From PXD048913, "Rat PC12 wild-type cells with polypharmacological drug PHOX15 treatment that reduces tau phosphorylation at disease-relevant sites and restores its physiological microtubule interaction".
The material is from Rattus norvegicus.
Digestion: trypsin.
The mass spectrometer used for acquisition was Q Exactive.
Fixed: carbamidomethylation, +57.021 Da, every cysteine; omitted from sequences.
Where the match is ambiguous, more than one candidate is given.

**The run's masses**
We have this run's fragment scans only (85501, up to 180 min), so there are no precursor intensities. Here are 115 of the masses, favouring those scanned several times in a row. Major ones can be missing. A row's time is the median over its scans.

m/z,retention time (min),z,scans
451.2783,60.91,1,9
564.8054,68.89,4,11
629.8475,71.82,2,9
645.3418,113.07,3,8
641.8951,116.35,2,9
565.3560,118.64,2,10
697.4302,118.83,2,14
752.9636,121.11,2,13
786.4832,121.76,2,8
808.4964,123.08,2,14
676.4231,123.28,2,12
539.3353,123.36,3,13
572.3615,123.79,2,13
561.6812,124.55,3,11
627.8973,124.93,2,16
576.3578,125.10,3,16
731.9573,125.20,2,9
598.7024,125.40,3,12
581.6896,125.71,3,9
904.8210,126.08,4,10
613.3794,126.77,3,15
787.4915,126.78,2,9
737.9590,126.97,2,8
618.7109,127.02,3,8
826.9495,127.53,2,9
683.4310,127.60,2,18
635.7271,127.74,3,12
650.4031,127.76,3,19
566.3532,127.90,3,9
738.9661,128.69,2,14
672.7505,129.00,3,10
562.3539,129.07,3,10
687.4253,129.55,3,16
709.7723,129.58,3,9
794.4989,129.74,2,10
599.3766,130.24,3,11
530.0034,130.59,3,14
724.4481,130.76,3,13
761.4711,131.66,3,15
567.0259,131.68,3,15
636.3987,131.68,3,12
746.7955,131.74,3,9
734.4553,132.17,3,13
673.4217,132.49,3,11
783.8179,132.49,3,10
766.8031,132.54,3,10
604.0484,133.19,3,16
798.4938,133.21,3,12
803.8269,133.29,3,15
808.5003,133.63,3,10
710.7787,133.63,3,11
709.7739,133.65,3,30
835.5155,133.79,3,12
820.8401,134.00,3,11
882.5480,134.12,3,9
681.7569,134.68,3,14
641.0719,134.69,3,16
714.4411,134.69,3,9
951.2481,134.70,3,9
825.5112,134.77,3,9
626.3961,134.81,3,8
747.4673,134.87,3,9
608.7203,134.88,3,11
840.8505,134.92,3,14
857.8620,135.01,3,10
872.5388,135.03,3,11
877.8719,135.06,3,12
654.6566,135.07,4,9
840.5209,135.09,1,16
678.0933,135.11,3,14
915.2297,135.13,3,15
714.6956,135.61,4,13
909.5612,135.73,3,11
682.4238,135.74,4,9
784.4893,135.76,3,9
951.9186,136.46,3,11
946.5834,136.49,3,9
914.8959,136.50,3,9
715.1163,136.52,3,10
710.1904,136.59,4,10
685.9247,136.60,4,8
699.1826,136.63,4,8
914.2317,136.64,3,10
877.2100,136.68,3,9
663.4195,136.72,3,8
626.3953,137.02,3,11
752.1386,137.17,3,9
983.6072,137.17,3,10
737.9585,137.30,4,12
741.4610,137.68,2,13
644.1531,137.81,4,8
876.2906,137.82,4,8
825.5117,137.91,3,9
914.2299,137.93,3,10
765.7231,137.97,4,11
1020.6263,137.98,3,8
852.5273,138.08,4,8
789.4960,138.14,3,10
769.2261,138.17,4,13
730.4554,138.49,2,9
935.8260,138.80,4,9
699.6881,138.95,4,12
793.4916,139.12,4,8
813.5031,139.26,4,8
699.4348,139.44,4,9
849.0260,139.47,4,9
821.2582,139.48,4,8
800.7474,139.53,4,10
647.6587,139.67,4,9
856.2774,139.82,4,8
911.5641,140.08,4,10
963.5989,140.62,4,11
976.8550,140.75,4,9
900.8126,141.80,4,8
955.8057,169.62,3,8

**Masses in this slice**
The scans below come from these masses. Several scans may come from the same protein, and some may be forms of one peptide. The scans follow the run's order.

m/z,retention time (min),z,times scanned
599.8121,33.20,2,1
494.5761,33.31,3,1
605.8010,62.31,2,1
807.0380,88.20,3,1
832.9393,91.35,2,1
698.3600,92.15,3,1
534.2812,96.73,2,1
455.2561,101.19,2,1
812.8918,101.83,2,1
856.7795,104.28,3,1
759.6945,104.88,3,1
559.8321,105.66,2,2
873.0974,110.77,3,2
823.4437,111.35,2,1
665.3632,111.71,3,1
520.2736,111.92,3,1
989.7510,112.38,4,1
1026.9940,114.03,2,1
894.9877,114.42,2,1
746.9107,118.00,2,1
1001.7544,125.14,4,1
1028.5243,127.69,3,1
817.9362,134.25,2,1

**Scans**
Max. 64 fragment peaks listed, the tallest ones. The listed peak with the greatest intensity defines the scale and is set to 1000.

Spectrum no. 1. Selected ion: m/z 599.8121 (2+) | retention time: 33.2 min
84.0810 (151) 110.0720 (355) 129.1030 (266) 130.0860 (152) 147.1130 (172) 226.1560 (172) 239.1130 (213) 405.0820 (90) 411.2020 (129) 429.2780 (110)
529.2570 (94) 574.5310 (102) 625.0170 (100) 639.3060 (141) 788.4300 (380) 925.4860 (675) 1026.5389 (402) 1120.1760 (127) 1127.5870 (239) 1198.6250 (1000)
Top hit: ATTHEVMGPKK
Reliability: 0.90
Alternative assignments: nothing close
Assignments: 84.0810 (imm. K-NH3) | 110.0720 (imm. H) | 129.1030 (y1-H2O) | 130.0860 (y1-NH3) | 147.1130 (y1) | 226.1560 (int. PK) | 239.1130 (int. TH) | 411.2020 (b4) | 429.2780 (y4) | 639.3060 (b6) | 788.4300 (y7) | 925.4860 (y8) | 1026.5389 (y9) | 1127.5870 (y10) | 1198.6250 (precursor)

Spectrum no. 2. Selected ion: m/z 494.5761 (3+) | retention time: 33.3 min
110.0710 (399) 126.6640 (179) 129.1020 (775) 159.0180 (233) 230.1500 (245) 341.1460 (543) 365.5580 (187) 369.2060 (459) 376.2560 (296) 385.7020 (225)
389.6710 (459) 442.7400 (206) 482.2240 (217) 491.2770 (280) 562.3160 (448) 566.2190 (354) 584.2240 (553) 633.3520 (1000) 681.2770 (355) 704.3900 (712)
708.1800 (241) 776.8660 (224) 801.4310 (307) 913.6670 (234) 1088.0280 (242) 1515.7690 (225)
Top hit: SEHTEPPAAADTKK
Reliability: 0.90
Alternative assignments: nothing close
Assignments: 110.0710 (imm. H) | 129.1020 (y1-H2O) | 230.1500 (int. TK) | 341.1460 (b6 2+) | 376.2560 (y3) | 389.6710 (b7 2+) | 491.2770 (y4) | 562.3160 (y5) | 566.2190 (b5-H2O) | 584.2240 (b5) | 633.3520 (y6) | 681.2770 (b6) | 704.3900 (y7) | 801.4310 (y8)

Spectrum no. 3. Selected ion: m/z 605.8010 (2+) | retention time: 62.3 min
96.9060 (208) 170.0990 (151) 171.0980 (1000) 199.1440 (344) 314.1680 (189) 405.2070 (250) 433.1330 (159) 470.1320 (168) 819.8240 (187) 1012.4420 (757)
Top hit: VVDEYSLNSGK
Reliability: 0.90
Alternative assignments: nothing close
Assignments: 199.1440 (b2) | 314.1680 (b3) | 405.2070 (y4) | 1012.4420 (y9)

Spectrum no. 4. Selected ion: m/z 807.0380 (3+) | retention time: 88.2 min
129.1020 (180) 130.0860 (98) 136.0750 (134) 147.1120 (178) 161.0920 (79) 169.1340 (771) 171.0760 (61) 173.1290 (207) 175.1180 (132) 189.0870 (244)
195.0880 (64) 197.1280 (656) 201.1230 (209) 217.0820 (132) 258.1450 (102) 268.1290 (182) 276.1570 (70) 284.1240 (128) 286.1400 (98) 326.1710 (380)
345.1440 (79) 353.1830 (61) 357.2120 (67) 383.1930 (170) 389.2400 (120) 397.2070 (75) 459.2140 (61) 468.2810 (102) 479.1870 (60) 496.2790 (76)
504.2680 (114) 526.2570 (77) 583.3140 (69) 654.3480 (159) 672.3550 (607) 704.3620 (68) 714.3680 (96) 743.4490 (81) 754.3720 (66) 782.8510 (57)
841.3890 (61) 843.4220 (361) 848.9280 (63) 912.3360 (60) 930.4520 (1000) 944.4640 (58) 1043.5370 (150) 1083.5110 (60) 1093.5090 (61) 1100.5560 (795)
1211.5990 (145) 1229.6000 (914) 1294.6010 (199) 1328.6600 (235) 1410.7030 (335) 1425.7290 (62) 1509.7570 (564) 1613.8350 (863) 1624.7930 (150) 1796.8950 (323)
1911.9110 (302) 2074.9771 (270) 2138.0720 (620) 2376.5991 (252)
Top hit: SEQYDTADVPTYEEVTPYRR
Reliability: 0.90
Alternative assignments: nothing close
Assignments: 136.0750 (imm. Y) | 175.1180 (y1) | 189.0870 (a2) | 217.0820 (b2) | 345.1440 (b3) | 1093.5090 (y18-NH3 2+) | 1410.7030 (y11) | 1509.7570 (y12) | 1624.7930 (y13) | 1796.8950 (y15) | 1911.9110 (y16) | 2074.9771 (y17)
Likely interfering peptide: TSPVEGLSGNPADLEK, charge 2, m/z 807.40; its peaks: 147.1120 (y1) | 276.1570 (y2) | 286.1400 (b3) | 389.2400 (y3) | 504.2680 (y4) | 672.3550 (y6) | 843.4220 (y8) | 930.4520 (y9) | 1043.5370 (y10) | 1100.5560 (y11) | 1229.6000 (y12) | 1425.7290 (y14)

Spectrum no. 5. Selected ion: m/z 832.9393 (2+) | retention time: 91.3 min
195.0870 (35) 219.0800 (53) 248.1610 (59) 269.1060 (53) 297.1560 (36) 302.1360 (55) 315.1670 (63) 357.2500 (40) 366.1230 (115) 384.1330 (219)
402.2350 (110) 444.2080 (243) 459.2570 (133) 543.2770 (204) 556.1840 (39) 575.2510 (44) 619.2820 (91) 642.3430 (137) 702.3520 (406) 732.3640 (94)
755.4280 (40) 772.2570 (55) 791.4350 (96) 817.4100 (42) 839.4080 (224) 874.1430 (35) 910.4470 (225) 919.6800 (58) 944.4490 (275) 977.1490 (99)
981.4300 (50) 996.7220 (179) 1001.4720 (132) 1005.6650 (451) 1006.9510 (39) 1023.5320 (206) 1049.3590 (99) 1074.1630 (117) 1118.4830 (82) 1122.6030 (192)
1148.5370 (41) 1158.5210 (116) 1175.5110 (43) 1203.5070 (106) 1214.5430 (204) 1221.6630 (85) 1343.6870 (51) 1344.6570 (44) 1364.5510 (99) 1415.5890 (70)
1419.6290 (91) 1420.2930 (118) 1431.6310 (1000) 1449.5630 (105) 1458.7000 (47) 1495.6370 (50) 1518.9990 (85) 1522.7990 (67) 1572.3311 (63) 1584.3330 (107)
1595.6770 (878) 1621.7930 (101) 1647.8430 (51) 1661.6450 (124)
Top hit: [Carbamyl]-VTAEVVLAHPGGGSTAR
Reliability: 0.90
Alternative assignments: nothing close
Assignments: 297.1560 (b3-H2O) | 302.1360 (int. TAE) | 315.1670 (b3) | 444.2080 (b4) | 543.2770 (b5) | 642.3430 (b6) | 702.3520 (y8) | 755.4280 (b7) | 839.4080 (y9) | 910.4470 (y10) | 1023.5320 (y11) | 1122.6030 (y12) | 1221.6630 (y13) | 1522.7990 (y16)

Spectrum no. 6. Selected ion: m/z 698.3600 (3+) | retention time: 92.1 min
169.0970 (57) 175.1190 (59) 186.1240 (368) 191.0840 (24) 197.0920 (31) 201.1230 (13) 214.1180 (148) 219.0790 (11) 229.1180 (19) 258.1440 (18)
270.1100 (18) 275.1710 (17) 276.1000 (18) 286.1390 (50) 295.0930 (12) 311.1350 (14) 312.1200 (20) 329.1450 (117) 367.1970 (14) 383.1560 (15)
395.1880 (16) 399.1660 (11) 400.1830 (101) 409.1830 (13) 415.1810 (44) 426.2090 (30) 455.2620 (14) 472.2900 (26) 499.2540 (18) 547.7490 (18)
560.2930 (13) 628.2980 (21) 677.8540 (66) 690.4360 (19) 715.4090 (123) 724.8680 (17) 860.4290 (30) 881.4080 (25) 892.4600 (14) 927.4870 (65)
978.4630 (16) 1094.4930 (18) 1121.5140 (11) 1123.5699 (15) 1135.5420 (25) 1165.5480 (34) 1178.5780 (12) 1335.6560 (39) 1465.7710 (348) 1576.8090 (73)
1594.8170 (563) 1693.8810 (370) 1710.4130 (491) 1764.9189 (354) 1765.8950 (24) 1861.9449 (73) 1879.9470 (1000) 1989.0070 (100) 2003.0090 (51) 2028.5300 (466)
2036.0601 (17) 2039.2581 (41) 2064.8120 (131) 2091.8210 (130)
Top hit: NVDAVEIPDGRPDSGVPSLR
Reliability: 0.90
Alternative assignments: nothing close
Assignments: 175.1190 (y1) | 186.1240 (a2) | 197.0920 (b2-NH3) | 201.1230 (int. SL) | 214.1180 (b2) | 229.1180 (int. VE) | 270.1100 (int. PDG) | 286.1390 (int. VDA) | 311.1350 (b3-H2O) | 312.1200 (b3-NH3) | 329.1450 (b3) | 383.1560 (b4-NH3) | 400.1830 (b4) | 415.1810 (int. DAVE) | 426.2090 (int. PDGR) | 455.2620 (y4-NH3) | 472.2900 (y4) | 499.2540 (b5) | 628.2980 (b6) | 715.4090 (y7) | 927.4870 (y9) | 1335.6560 (y13-NH3) | 1465.7710 (y14) | 1576.8090 (y15-H2O) | 1594.8170 (y15) | 1693.8810 (y16) | 1764.9189 (y17) | 1861.9449 (y18-H2O) | 1879.9470 (y18)

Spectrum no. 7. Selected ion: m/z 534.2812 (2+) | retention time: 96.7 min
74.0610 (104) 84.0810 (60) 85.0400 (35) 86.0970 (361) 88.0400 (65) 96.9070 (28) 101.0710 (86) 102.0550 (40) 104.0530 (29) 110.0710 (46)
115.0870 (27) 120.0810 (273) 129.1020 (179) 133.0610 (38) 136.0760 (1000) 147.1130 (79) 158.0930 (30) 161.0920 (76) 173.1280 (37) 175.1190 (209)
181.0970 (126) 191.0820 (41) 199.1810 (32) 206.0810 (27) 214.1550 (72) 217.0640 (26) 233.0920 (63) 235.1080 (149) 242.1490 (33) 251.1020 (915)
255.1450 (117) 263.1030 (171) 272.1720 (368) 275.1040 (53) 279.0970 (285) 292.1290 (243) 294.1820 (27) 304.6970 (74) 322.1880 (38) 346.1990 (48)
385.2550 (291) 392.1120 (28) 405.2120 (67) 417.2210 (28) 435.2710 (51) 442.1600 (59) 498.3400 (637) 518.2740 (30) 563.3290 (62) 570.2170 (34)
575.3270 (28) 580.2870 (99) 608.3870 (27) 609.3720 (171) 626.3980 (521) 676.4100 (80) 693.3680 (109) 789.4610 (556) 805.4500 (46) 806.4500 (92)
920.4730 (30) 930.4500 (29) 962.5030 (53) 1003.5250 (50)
Top hit: DYYQIIPR
Reliability: 0.99
Alternative assignments: nothing close
Assignments: 86.0970 (imm. L/I) | 88.0400 (a1) | 101.0710 (imm. Q) | 136.0760 (imm. Y) | 158.0930 (y1-NH3) | 175.1190 (y1) | 214.1550 (int. QI-CO) | 242.1490 (int. QI) | 251.1020 (a2) | 255.1450 (y2-NH3) | 272.1720 (y2) | 279.0970 (b2) | 292.1290 (int. YQ) | 385.2550 (y3) | 405.2120 (int. YQI) | 442.1600 (b3) | 498.3400 (y4) | 570.2170 (b4) | 609.3720 (y5-NH3) | 626.3980 (y5) | 789.4610 (y6)
Likely interfering peptide: M[Oxidation]DELQLFR, charge 2, m/z 534.26; its peaks: 322.1880 (y2) | 392.1120 (b3) | 435.2710 (y3) | 563.3290 (y4) | 676.4100 (y5)

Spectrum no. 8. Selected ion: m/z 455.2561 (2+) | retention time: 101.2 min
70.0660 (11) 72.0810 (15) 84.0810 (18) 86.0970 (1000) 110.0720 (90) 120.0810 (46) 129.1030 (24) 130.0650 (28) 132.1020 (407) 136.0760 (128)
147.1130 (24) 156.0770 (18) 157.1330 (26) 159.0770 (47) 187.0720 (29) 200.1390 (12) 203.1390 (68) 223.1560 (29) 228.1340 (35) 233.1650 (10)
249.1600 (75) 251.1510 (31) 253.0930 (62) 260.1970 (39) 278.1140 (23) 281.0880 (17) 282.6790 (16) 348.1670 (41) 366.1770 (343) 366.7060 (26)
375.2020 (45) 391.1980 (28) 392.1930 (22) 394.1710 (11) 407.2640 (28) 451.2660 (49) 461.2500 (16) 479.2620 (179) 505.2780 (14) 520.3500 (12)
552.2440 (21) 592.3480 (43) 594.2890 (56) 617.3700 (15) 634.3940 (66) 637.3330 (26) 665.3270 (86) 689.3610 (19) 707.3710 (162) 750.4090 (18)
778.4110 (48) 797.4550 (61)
Top hit: IDHILDAL
Reliability: 0.75
Alternative assignments: nothing close
Assignments: 86.0970 (imm. L/I) | 110.0720 (imm. H) | 132.1020 (y1) | 159.0770 (int. DA-CO) | 187.0720 (int. DA) | 203.1390 (y2) | 223.1560 (int. HI-CO) | 251.1510 (int. HI) | 253.0930 (int. DH) | 348.1670 (b3-H2O) | 366.1770 (b3) | 451.2660 (a4) | 461.2500 (b4-H2O) | 479.2620 (b4) | 592.3480 (b5) | 689.3610 (b6-H2O) | 707.3710 (b6) | 778.4110 (b7)
Likely interfering peptide: LYNLFLK, charge 2, m/z 455.77; its peaks: 147.1130 (y1) | 260.1970 (y2) | 391.1980 (b3) | 407.2640 (y3) | 520.3500 (y4) | 634.3940 (y5) | 797.4550 (y6)

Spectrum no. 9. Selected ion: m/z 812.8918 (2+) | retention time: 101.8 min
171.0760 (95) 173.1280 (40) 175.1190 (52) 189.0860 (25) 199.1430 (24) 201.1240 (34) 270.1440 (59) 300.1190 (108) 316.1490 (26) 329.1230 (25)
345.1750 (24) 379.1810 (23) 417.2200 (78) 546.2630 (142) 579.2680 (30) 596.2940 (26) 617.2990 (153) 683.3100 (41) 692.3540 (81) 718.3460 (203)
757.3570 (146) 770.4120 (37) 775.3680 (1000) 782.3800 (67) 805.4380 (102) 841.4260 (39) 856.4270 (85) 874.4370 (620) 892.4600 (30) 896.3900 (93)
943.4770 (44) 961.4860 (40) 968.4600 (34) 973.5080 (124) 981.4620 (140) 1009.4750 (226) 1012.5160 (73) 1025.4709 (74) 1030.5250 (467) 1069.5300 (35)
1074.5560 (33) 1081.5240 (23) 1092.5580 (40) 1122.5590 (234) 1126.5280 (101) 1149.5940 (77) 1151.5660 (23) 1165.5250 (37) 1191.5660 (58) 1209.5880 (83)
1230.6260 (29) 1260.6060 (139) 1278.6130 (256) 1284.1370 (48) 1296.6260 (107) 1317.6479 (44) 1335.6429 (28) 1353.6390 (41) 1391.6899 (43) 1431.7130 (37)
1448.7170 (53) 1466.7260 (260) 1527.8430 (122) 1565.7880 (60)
Top hit: GTTPQAGDPPSLSSGPR
Reliability: 0.25
Alternative assignments: nothing close
Assignments: 175.1190 (y1) | 1009.4750 (b11) | 1012.5160 (y10) | 1069.5300 (y11) | 1122.5590 (b12) | 1191.5660 (b13-H2O) | 1209.5880 (b13) | 1278.6130 (b14-H2O) | 1296.6260 (b14) | 1335.6429 (b15-H2O) | 1353.6390 (b15) | 1448.7170 (y15-H2O) | 1466.7260 (y15)

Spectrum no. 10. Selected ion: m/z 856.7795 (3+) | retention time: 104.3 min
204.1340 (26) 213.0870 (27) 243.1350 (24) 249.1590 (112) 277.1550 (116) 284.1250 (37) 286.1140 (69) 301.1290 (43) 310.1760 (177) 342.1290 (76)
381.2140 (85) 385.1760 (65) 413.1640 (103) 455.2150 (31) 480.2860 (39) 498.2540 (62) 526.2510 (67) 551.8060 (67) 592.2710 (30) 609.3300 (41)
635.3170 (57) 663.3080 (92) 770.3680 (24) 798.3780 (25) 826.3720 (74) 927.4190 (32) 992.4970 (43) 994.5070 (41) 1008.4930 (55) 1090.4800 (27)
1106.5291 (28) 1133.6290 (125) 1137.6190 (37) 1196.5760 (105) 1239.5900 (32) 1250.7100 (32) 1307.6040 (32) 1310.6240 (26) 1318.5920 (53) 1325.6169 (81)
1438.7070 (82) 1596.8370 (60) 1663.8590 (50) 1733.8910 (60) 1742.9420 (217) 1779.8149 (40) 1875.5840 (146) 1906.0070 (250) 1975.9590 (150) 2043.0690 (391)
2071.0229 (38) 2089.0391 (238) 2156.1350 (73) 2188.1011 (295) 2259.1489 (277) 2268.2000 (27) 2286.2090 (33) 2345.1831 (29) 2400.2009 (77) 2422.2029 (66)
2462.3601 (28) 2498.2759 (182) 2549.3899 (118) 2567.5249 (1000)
Top hit: APDELHYTYLDTFGRPVIVAYK
Reliability: 0.99
Alternative assignments: nothing close
Assignments: 213.0870 (int. PD) | 243.1350 (int. EL) | 249.1590 (int. YL-CO) | 277.1550 (int. YL) | 284.1250 (b3) | 301.1290 (int. HY) | 310.1760 (y2) | 342.1290 (int. PDE) | 381.2140 (y3) | 413.1640 (b4) | 455.2150 (int. PDEL) | 480.2860 (y4) | 498.2540 (a5) | 526.2510 (b5) | 592.2710 (int. PDELH) | 635.3170 (a6) | 663.3080 (b6) | 798.3780 (a7) | 826.3720 (b7) | 927.4190 (b8) | 1090.4800 (b9) | 1250.7100 (y11) | 1318.5920 (b11) | 1742.9420 (y15) | 1779.8149 (b15) | 1906.0070 (y16) | 1975.9590 (b17) | 2043.0690 (y17) | 2071.0229 (b18-H2O) | 2089.0391 (b18) | 2156.1350 (y18) | 2188.1011 (b19) | 2259.1489 (b20) | 2400.2009 (y20) | 2422.2029 (b21)

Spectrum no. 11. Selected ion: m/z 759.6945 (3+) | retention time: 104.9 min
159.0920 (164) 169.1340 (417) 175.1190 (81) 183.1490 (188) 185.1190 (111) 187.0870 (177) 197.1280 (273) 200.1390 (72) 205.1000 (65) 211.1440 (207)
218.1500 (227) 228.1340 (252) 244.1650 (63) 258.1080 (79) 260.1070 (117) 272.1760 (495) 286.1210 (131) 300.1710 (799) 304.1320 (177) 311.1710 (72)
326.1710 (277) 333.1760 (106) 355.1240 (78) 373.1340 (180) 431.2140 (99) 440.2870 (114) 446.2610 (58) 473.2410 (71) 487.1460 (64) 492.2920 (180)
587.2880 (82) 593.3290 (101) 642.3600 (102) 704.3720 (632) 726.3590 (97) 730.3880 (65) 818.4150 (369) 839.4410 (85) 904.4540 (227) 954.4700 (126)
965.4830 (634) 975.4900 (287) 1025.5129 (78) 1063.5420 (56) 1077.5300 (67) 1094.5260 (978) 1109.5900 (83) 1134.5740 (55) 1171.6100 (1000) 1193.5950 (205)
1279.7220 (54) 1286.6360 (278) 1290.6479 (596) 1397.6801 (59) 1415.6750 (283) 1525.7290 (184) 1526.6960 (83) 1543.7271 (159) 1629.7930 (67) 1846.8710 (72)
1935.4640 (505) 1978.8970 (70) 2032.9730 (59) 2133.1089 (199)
Top hit: LWMATMQEDPVASSHFIDAK
Reliability: 0.99
Alternative assignments: nothing close
Assignments: 159.0920 (imm. W) | 200.1390 (y2-H2O) | 218.1500 (y2) | 272.1760 (a2) | 286.1210 (int. MAT-H2O) | 300.1710 (b2) | 304.1320 (int. MAT) | 333.1760 (y3) | 355.1240 (int. QED-H2O) | 373.1340 (int. QED) | 431.2140 (b3) | 446.2610 (y4) | 593.3290 (y5) | 730.3880 (y6) | 904.4540 (y8) | 975.4900 (y9) | 1171.6100 (y11) | 1286.6360 (y12) | 1397.6801 (y13-H2O) | 1415.6750 (y13) | 1525.7290 (y14-H2O) | 1543.7271 (y14) | 1846.8710 (y17)
Likely interfering peptide: INPVEFNPDFVAR, charge 2, m/z 759.39; its peaks: 175.1190 (y1) | 228.1340 (b2) | 492.2920 (y4) | 704.3720 (y6) | 818.4150 (y7) | 965.4830 (y8) | 1094.5260 (y9) | 1193.5950 (y10) | 1290.6479 (y11)

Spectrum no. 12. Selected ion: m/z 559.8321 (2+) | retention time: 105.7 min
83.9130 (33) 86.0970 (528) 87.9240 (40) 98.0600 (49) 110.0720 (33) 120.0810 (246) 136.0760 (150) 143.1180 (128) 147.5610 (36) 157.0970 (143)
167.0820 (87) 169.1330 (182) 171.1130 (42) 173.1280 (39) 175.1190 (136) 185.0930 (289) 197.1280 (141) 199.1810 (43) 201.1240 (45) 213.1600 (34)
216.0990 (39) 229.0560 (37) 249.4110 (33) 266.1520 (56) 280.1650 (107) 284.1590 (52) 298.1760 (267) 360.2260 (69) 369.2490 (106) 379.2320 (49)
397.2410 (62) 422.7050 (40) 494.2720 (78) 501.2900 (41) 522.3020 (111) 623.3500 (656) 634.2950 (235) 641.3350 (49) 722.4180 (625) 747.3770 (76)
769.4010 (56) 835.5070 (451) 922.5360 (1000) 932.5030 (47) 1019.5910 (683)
Top hit: VPSLVTSFIR
Reliability: 0.99
Alternative assignments: nothing close
Assignments: 86.0970 (imm. L/I) | 120.0810 (imm. F) | 157.0970 (int. PS-CO) | 167.0820 (int. PS-H2O) | 169.1330 (a2) | 173.1280 (int. SL-CO) | 175.1190 (y1) | 185.0930 (int. PS) | 197.1280 (b2) | 201.1240 (int. SL) | 213.1600 (int. LV) | 266.1520 (b3-H2O) | 280.1650 (int. PSL-H2O) | 284.1590 (b3) | 298.1760 (int. PSL) | 369.2490 (a4) | 379.2320 (b4-H2O) | 397.2410 (b4) | 501.2900 (y9-H2O 2+) | 522.3020 (y4) | 623.3500 (y5) | 722.4180 (y6) | 835.5070 (y7) | 922.5360 (y8) | 1019.5910 (y9)

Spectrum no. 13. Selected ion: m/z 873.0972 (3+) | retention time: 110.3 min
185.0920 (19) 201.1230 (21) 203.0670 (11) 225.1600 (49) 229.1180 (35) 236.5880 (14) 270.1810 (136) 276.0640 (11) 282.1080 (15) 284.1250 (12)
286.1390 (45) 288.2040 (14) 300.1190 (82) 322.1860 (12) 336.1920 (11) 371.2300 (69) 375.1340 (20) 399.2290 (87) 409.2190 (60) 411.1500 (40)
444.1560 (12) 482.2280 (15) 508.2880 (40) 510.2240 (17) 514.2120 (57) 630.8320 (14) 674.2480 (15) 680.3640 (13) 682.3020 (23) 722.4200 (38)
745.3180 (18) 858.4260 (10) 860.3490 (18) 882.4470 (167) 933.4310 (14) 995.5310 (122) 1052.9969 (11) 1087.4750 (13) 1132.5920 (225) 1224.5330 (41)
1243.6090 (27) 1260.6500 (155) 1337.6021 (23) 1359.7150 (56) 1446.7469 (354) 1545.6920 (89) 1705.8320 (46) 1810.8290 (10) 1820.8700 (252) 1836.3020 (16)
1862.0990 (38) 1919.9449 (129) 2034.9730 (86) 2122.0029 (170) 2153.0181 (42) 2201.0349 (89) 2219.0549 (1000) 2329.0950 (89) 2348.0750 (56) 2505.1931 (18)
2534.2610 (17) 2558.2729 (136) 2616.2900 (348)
Top hit: LGVEPSDVDCVSVQHICTIVSFR
Reliability: 0.99
Alternative assignments: nothing close
Assignments: 185.0920 (int. PS) | 201.1230 (int. VE-CO) | 203.0670 (int. SD) | 229.1180 (int. VE) | 270.1810 (b3) | 276.0640 (int. DC) | 282.1080 (int. PSD-H2O) | 286.1390 (int. GVE) | 300.1190 (int. PSD) | 322.1860 (y2) | 371.2300 (a4) | 375.1340 (int. VDC) | 399.2290 (b4) | 409.2190 (y3) | 508.2880 (y4) | 514.2120 (int. PSDVD) | 630.8320 (y10 2+) | 674.2480 (int. PSDVDC) | 680.3640 (y11 2+) | 722.4200 (y6) | 882.4470 (y7) | 995.5310 (y8) | 1052.9969 (y18-NH3 2+) | 1132.5920 (y9) | 1243.6090 (y10-NH3) | 1260.6500 (y10) | 1359.7150 (y11) | 1446.7469 (y12) | 1705.8320 (y14) | 1820.8700 (y15) | 1919.9449 (y16) | 2034.9730 (y17) | 2122.0029 (y18) | 2201.0349 (y19-H2O) | 2219.0549 (y19) | 2348.0750 (y20)

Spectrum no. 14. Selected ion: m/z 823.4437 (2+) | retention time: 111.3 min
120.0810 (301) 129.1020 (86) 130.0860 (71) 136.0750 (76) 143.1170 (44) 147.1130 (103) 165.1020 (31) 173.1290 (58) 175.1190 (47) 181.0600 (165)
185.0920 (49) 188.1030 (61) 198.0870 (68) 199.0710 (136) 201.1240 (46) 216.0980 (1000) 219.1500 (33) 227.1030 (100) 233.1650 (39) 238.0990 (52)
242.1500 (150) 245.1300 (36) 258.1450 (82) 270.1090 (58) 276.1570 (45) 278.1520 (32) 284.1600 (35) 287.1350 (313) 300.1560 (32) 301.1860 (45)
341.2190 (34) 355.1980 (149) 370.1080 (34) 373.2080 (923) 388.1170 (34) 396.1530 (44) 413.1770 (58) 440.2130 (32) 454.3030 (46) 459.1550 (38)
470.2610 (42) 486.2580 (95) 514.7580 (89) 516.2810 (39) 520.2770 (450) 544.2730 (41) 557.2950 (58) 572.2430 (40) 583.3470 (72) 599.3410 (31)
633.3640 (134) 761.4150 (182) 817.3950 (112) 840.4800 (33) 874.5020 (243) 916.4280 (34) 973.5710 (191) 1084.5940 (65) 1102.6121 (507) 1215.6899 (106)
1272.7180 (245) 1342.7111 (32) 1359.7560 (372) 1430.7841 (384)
Top hit: SQASGIEVIQLFPEK
Reliability: 0.99
Alternative assignments: nothing close
Assignments: 120.0810 (imm. F) | 129.1020 (y1-H2O) | 130.0860 (y1-NH3) | 147.1130 (y1) | 188.1030 (a2) | 198.0870 (b2-H2O) | 199.0710 (b2-NH3) | 216.0980 (b2) | 227.1030 (int. PE) | 242.1500 (int. IQ) | 245.1300 (int. FP) | 258.1450 (y2-H2O) | 270.1090 (b3-NH3) | 276.1570 (y2) | 287.1350 (b3) | 300.1560 (int. GIE) | 341.2190 (int. VIQ) | 355.1980 (y3-H2O) | 373.2080 (y3) | 413.1770 (b5-H2O) | 454.3030 (int. VIQL) | 470.2610 (int. EVIQ) | 516.2810 (a6) | 520.2770 (y4) | 544.2730 (b6) | 599.3410 (y10-H2O 2+) | 633.3640 (y5) | 761.4150 (y6) | 874.5020 (y7) | 973.5710 (y8) | 1084.5940 (y9-H2O) | 1102.6121 (y9) | 1215.6899 (y10) | 1272.7180 (y11) | 1359.7560 (y12) | 1430.7841 (y13)

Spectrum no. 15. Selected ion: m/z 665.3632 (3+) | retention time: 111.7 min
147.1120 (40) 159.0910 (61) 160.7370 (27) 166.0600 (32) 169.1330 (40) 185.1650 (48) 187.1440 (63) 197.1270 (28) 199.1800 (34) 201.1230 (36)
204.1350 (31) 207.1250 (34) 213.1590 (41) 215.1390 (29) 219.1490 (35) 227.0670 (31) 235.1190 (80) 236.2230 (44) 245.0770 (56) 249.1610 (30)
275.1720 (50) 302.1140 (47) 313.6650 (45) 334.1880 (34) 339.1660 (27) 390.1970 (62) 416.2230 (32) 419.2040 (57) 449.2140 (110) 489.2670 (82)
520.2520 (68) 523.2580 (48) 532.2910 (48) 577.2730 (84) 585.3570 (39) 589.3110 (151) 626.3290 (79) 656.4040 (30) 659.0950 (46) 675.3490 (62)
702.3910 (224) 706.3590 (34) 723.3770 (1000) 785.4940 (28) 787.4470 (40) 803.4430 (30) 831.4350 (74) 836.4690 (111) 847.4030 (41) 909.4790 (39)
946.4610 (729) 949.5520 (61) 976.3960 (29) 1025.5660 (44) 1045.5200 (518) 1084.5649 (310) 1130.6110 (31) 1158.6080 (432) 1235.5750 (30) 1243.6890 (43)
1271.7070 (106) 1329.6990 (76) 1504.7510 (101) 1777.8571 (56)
Top hit: RFDLGLEDVLIPHVDAGK
Reliability: 0.99
Alternative assignments: nothing close
Assignments: 147.1120 (y1) | 185.1650 (int. VL-CO) | 204.1350 (y2) | 207.1250 (int. PH-CO) | 213.1590 (int. VL) | 227.0670 (int. ED-H2O) | 235.1190 (int. PH) | 245.0770 (int. ED) | 275.1720 (y3) | 313.6650 (y6 2+) | 334.1880 (int. PHV) | 390.1970 (y4) | 416.2230 (b7 2+) | 419.2040 (b3) | 449.2140 (int. PHVD) | 489.2670 (y5) | 520.2520 (int. PHVDA) | 532.2910 (b4) | 577.2730 (int. PHVDAG) | 589.3110 (b5) | 626.3290 (y6) | 702.3910 (b6) | 706.3590 (y7-NH3) | 723.3770 (y7) | 803.4430 (a7) | 831.4350 (b7) | 836.4690 (y8) | 946.4610 (b8) | 949.5520 (y9) | 1045.5200 (b9) | 1158.6080 (b10) | 1271.7070 (b11)

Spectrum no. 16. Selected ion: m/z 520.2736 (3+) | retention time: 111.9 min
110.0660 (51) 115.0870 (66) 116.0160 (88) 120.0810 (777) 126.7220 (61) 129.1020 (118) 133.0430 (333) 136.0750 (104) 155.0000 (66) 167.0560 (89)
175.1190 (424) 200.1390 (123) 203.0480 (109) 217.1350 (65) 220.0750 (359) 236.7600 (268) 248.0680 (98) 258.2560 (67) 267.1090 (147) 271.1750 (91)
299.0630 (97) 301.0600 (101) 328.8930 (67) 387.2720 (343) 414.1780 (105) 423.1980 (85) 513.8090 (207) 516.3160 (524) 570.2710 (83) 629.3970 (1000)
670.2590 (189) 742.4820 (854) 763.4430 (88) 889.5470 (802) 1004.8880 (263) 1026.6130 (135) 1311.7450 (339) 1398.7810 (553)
Top hit: CSGVEHFILEVIR
Reliability: 0.99
Alternative assignments: nothing close
Assignments: 120.0810 (imm. F) | 133.0430 (a1) | 175.1190 (y1) | 220.0750 (a2) | 248.0680 (b2) | 267.1090 (int. EH) | 271.1750 (y2-NH3) | 387.2720 (y3) | 414.1780 (int. EHF) | 423.1980 (int. GVEH) | 513.8090 (y8 2+) | 516.3160 (y4) | 629.3970 (y5) | 670.2590 (b6) | 742.4820 (y6) | 889.5470 (y7) | 1026.6130 (y8) | 1311.7450 (y11) | 1398.7810 (y12)

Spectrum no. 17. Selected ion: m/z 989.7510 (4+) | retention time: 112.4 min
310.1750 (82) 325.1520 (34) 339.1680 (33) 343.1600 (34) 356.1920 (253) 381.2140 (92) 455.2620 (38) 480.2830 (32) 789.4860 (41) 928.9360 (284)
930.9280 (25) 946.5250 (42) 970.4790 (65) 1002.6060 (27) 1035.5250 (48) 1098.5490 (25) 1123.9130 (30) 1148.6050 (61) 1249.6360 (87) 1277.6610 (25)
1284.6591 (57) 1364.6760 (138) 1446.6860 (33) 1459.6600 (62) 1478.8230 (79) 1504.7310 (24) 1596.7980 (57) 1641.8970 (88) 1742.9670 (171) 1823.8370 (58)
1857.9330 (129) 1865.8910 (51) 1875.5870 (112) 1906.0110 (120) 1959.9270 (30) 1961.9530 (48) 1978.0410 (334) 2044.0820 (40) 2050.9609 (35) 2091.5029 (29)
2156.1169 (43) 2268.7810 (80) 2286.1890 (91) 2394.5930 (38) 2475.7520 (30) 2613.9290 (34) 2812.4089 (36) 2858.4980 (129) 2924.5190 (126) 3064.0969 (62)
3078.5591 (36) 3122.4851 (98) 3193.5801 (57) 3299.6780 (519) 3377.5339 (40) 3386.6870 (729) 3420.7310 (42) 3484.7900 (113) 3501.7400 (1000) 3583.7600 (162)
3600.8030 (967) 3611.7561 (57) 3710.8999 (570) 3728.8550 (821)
Relative to scan 10, this peptide measures about 1387.66 Da heavier. Shared peaks include that scan's y2, y3, y4, y15, y16 and y18. Shifted by that mass: that scan's b6 to 2050.9609 (b18 here).
Top hit: NIQVDSPYDISRAPDELHYTYLDTFGRPVIVAYK
Reliability: 0.99
Alternative assignments: nothing close
Assignments: 310.1750 (y2) | 339.1680 (b3-NH3) | 343.1600 (int. QVD) | 356.1920 (b3) | 381.2140 (y3) | 455.2620 (b4) | 480.2830 (y4) | 789.4860 (y7) | 1002.6060 (y9) | 1284.6591 (y22 2+) | 1478.8230 (y13) | 1641.8970 (y14) | 1742.9670 (y15) | 1906.0110 (y16) | 2050.9609 (b18) | 2156.1169 (y18) | 2924.5190 (y25) | 3299.6780 (y28) | 3386.6870 (y29) | 3501.7400 (y30) | 3583.7600 (y31-NH3) | 3600.8030 (y31) | 3710.8999 (y32-H2O) | 3728.8550 (y32)

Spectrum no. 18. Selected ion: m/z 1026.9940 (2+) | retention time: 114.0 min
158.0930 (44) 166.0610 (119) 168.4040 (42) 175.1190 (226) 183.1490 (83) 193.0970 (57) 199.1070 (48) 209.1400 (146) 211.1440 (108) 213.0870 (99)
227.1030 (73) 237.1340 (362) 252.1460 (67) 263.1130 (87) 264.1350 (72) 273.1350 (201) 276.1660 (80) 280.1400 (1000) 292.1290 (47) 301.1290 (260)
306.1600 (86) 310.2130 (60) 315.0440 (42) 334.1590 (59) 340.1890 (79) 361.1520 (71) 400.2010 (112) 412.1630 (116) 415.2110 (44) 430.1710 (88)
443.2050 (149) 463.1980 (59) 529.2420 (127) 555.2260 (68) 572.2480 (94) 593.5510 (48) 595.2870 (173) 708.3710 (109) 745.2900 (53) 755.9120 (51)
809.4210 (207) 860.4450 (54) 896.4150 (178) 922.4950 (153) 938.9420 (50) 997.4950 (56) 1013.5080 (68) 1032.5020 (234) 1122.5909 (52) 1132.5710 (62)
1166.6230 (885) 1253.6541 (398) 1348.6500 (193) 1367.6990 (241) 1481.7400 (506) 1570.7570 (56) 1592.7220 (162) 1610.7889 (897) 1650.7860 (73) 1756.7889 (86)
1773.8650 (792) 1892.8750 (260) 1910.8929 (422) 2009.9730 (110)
Top hit: [Carbamyl]-VHYENNSPFLTITSMTR
Reliability: 0.85
Alternative assignments: nothing close
Assignments: 158.0930 (y1-NH3) | 175.1190 (y1) | 252.1460 (a2) | 273.1350 (int. HY-CO) | 276.1660 (y2) | 280.1400 (b2) | 301.1290 (int. HY) | 412.1630 (int. HYE-H2O) | 415.2110 (a3) | 430.1710 (int. HYE) | 443.2050 (b3) | 572.2480 (b4) | 595.2870 (y5) | 708.3710 (y6) | 809.4210 (y7) | 922.4950 (y8) | 1166.6230 (y10) | 1253.6541 (y11) | 1367.6990 (y12) | 1481.7400 (y13) | 1610.7889 (y14) | 1773.8650 (y15) | 1892.8750 (y16-H2O) | 1910.8929 (y16)

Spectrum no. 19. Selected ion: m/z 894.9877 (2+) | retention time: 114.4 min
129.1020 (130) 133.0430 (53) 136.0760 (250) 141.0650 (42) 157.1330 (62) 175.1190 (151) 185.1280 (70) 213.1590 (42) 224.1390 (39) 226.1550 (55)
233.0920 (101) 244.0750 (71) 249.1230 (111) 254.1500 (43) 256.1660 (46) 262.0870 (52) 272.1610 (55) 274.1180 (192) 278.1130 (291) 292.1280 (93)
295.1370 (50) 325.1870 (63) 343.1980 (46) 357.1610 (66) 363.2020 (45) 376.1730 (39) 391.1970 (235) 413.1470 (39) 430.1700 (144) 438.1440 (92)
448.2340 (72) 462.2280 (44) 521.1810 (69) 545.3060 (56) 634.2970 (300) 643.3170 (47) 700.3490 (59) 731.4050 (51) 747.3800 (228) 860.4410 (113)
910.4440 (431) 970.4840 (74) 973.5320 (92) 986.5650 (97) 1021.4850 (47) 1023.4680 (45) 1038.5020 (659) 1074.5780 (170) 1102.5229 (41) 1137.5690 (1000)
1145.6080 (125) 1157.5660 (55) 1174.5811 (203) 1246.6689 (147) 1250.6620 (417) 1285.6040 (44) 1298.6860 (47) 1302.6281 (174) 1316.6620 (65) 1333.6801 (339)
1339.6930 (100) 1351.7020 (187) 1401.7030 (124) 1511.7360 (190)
Top hit: ALASLSTATLESVIQER
Reliability: 0.99
Alternative assignments: nothing close
Assignments: 157.1330 (a2) | 175.1190 (y1) | 185.1280 (b2) | 256.1660 (b3) | 325.1870 (b4-H2O) | 343.1980 (b4) | 545.3060 (y4) | 731.4050 (y6) | 860.4410 (y7) | 973.5320 (y8) | 1074.5780 (y9) | 1145.6080 (b12) | 1246.6689 (y11) | 1316.6620 (y12-NH3)
Likely interfering peptide: YNCTIVQYIGELCR, charge 2, m/z 894.92; its peaks: 278.1130 (b2) | 438.1440 (b3) | 448.2340 (y3) | 634.2970 (y5) | 747.3800 (y6) | 910.4440 (y7) | 1038.5020 (y8) | 1137.5690 (y9) | 1250.6620 (y10) | 1351.7020 (y11) | 1511.7360 (y12)

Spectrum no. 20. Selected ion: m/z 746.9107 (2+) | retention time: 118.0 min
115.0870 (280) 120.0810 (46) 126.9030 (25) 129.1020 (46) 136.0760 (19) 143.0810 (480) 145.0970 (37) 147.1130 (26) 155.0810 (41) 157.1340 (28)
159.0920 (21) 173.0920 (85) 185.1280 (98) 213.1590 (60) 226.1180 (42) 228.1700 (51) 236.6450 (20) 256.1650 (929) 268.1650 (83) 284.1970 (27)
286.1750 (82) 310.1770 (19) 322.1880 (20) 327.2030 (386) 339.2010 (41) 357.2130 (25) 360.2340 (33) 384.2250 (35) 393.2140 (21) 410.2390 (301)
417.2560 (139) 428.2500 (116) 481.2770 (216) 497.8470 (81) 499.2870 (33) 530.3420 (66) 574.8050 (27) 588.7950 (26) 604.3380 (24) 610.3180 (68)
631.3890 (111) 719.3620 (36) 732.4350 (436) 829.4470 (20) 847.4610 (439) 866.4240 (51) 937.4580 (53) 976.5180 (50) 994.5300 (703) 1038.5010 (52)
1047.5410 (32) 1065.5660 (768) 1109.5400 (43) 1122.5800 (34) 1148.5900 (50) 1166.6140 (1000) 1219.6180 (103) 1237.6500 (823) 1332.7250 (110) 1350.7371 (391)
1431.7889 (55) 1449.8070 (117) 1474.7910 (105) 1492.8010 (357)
Top hit: IAAVGSRPIHCGVR
Reliability: 0.55
Alternative assignments: nothing close
Assignments: 157.1340 (a2) | 185.1280 (b2) | 228.1700 (a3) | 256.1650 (b3) | 481.2770 (b6-H2O) | 499.2870 (b6) | 610.3180 (b12 2+) | 994.5300 (y8) | 1219.6180 (b12) | 1237.6500 (y11) | 1492.8010 (precursor)

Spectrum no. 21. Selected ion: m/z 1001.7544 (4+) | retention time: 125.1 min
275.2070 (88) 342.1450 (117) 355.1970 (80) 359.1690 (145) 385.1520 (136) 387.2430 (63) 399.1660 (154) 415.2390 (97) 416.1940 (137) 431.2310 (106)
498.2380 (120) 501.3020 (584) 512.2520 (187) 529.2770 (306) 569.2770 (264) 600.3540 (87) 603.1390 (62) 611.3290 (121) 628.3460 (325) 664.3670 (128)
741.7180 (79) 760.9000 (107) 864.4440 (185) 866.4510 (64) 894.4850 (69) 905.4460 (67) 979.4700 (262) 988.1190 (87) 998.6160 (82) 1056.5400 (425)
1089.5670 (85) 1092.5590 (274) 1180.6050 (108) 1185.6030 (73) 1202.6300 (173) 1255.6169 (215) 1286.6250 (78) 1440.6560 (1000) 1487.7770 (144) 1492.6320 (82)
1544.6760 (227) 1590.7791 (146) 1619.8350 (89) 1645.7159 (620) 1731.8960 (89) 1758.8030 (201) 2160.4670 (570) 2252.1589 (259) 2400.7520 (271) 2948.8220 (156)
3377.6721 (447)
Top hit: NPFGLVPVLENTQGHLITESVITCEYLDEAYPEKK
Reliability: 0.90
Alternative assignments: nothing close
Assignments: 275.2070 (y2) | 342.1450 (b3-NH3) | 355.1970 (int. PEK) | 359.1690 (b3) | 399.1660 (b4-NH3) | 416.1940 (b4) | 501.3020 (y4) | 512.2520 (b5-NH3) | 529.2770 (b5) | 611.3290 (b6-NH3) | 628.3460 (b6) | 664.3670 (y5) | 864.4440 (y7) | 979.4700 (y8) | 1092.5590 (y9) | 1255.6169 (y10) | 1286.6250 (b34 3+) | 1544.6760 (y12) | 1590.7791 (y27 2+) | 1645.7159 (y13) | 1758.8030 (y14)

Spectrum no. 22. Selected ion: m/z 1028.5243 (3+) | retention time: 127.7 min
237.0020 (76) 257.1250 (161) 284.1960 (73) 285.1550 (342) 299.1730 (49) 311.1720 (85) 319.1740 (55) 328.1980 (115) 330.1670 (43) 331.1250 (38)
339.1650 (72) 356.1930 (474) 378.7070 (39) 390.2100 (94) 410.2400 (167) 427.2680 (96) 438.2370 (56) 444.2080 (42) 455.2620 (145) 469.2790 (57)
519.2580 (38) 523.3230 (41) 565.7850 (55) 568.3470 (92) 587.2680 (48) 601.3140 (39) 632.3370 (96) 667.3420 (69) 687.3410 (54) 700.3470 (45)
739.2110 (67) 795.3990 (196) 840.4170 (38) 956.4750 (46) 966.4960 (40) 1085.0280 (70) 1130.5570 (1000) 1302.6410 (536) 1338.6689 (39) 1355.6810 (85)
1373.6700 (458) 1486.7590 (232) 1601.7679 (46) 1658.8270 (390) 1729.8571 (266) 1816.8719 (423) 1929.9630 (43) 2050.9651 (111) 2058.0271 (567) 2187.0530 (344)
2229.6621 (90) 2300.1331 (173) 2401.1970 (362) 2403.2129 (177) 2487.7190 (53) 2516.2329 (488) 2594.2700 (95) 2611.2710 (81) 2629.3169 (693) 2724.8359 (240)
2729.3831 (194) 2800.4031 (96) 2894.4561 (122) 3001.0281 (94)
Top hit: VGQAVLDTLEGALSAGDLATAPTHYLEAGSR
Reliability: 0.99
Alternative assignments: nothing close
Assignments: 257.1250 (int. GQA) | 284.1960 (int. AVL) | 285.1550 (b3) | 299.1730 (int. QAV) | 319.1740 (y3) | 328.1980 (a4) | 330.1670 (int. LDT) | 331.1250 (int. SAGD) | 339.1650 (b4-NH3) | 356.1930 (b4) | 390.2100 (y4) | 427.2680 (a5) | 438.2370 (b5-NH3) | 455.2620 (b5) | 519.2580 (y5) | 565.7850 (y10 2+) | 568.3470 (b6) | 632.3370 (y6) | 687.3410 (y13 2+) | 795.3990 (y7) | 956.4750 (y19-H2O 2+) | 1085.0280 (y22-H2O 2+) | 1130.5570 (y10) | 1302.6410 (y12) | 1338.6689 (b27-H2O 2+) | 1355.6810 (y13-H2O) | 1373.6700 (y13) | 1486.7590 (y14) | 1601.7679 (y15) | 1658.8270 (y16) | 1729.8571 (y17) | 1816.8719 (y18) | 1929.9630 (y19) | 2058.0271 (y21) | 2187.0530 (y22) | 2300.1331 (y23) | 2401.1970 (y24) | 2516.2329 (y25) | 2611.2710 (y26-H2O) | 2629.3169 (y26)

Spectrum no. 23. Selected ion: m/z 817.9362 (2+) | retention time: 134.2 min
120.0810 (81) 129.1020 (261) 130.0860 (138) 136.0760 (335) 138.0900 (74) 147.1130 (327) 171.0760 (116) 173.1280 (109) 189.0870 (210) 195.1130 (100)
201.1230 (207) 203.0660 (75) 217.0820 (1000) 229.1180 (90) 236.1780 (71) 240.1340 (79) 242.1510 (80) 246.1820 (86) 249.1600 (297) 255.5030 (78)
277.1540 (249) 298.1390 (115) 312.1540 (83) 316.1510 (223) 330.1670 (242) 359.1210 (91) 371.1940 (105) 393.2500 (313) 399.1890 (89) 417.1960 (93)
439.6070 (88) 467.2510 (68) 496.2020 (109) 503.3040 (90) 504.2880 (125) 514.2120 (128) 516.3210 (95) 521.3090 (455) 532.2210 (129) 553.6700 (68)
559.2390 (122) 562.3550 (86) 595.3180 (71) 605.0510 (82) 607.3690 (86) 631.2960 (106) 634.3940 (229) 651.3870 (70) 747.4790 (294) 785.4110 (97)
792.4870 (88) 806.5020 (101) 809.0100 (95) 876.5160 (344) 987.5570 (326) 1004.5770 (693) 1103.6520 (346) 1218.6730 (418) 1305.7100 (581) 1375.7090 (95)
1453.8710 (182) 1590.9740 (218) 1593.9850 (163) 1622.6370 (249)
Top hit: TDLSDVQELLQFVK
Reliability: 0.99
Alternative assignments: nothing close
Assignments: 120.0810 (imm. F) | 129.1020 (y1-H2O) | 130.0860 (y1-NH3) | 147.1130 (y1) | 173.1280 (int. LS-CO) | 189.0870 (a2) | 201.1230 (int. LS) | 203.0660 (int. SD) | 217.0820 (b2) | 229.1180 (int. DL) | 242.1510 (int. LQ) | 246.1820 (y2) | 298.1390 (int. DLS-H2O) | 312.1540 (b3-H2O) | 316.1510 (int. DLS) | 330.1670 (b3) | 371.1940 (int. QEL) | 393.2500 (y3) | 399.1890 (b4-H2O) | 417.1960 (b4) | 504.2880 (y4-NH3) | 514.2120 (b5-H2O) | 521.3090 (y4) | 532.2210 (b5) | 631.2960 (b6) | 634.3940 (y5) | 747.4790 (y6) | 876.5160 (y7) | 987.5570 (y8-NH3) | 1004.5770 (y8) | 1103.6520 (y9) | 1218.6730 (y10) | 1305.7100 (y11)

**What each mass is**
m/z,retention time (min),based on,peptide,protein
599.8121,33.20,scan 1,ATTHEVMGPKK,Snap91
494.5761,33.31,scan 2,SEHTEPPAAADTKK,Nherf1
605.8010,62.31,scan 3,VVDEYSLNSGK,Hk1
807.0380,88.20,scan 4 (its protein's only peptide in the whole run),SEQYDTADVPTYEEVTPYRR,Mpp7 (rests on one peptide)
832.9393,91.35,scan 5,[Carbamyl]-VTAEVVLAHPGGGSTAR,Rpn1
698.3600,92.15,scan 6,NVDAVEIPDGRPDSGVPSLR,Irgq
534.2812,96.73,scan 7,DYYQIIPR,Poglut1
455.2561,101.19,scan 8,IDHILDAL (uncertain),"Rpn1, if the peptide is right"
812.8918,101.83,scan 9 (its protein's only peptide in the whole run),GTTPQAGDPPSLSSGPR (only a guess),"Ppp1r26, if the peptide is right (rests on one peptide)"
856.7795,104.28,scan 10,APDELHYTYLDTFGRPVIVAYK,Rpn1
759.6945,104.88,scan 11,LWMATMQEDPVASSHFIDAK,Gsto1
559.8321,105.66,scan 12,VPSLVTSFIR,Gsto1
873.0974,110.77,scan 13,LGVEPSDVDCVSVQHICTIVSFR,Hk1
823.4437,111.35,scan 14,SQASGIEVIQLFPEK,Aifm1
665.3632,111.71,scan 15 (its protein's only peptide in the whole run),RFDLGLEDVLIPHVDAGK,Man1a2 (rests on one peptide)
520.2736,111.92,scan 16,CSGVEHFILEVIR,Poglut1
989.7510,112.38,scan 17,NIQVDSPYDISRAPDELHYTYLDTFGRPVIVAYK,Rpn1
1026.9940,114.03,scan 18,[Carbamyl]-VHYENNSPFLTITSMTR,Rpn1
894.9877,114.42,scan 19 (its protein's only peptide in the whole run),ALASLSTATLESVIQER,Polr3c (rests on one peptide)
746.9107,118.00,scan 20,IAAVGSRPIHCGVR (uncertain),-
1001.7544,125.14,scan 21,NPFGLVPVLENTQGHLITESVITCEYLDEAYPEKK,Gsto1
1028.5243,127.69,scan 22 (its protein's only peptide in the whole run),VGQAVLDTLEGALSAGDLATAPTHYLEAGSR,Tpgs1 (rests on one peptide)
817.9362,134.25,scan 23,TDLSDVQELLQFVK,Poglut1

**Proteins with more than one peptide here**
- Scans 3 and 13: 2 peptides of Hexokinase-1 (Hk1, P05708). These scans cover residues 359-381 and 728-738 of its 918 residues.
- Scans 5, 10, 17 and 18: 4 peptides of Dolichyl-diphosphooligosaccharide--protein glycosyltransferase subunit 1 (Rpn1, P07153). These scans cover residues 47-63, 214-230 and 378-411 of its 605 residues. Scan 8 may belong here too.
- Scans 7, 16 and 23: 3 peptides of Protein O-glucosyltransferase 1 (Poglut1, G3V9D0). These scans cover residues 108-120, 316-329 and 379-386 of its 392 residues.
- Scans 11, 12 and 21: 3 peptides of Glutathione S-transferase omega-1 (Gsto1, Q9Z339). These scans cover residues 67-101, 123-132 and 201-220 of its 241 residues.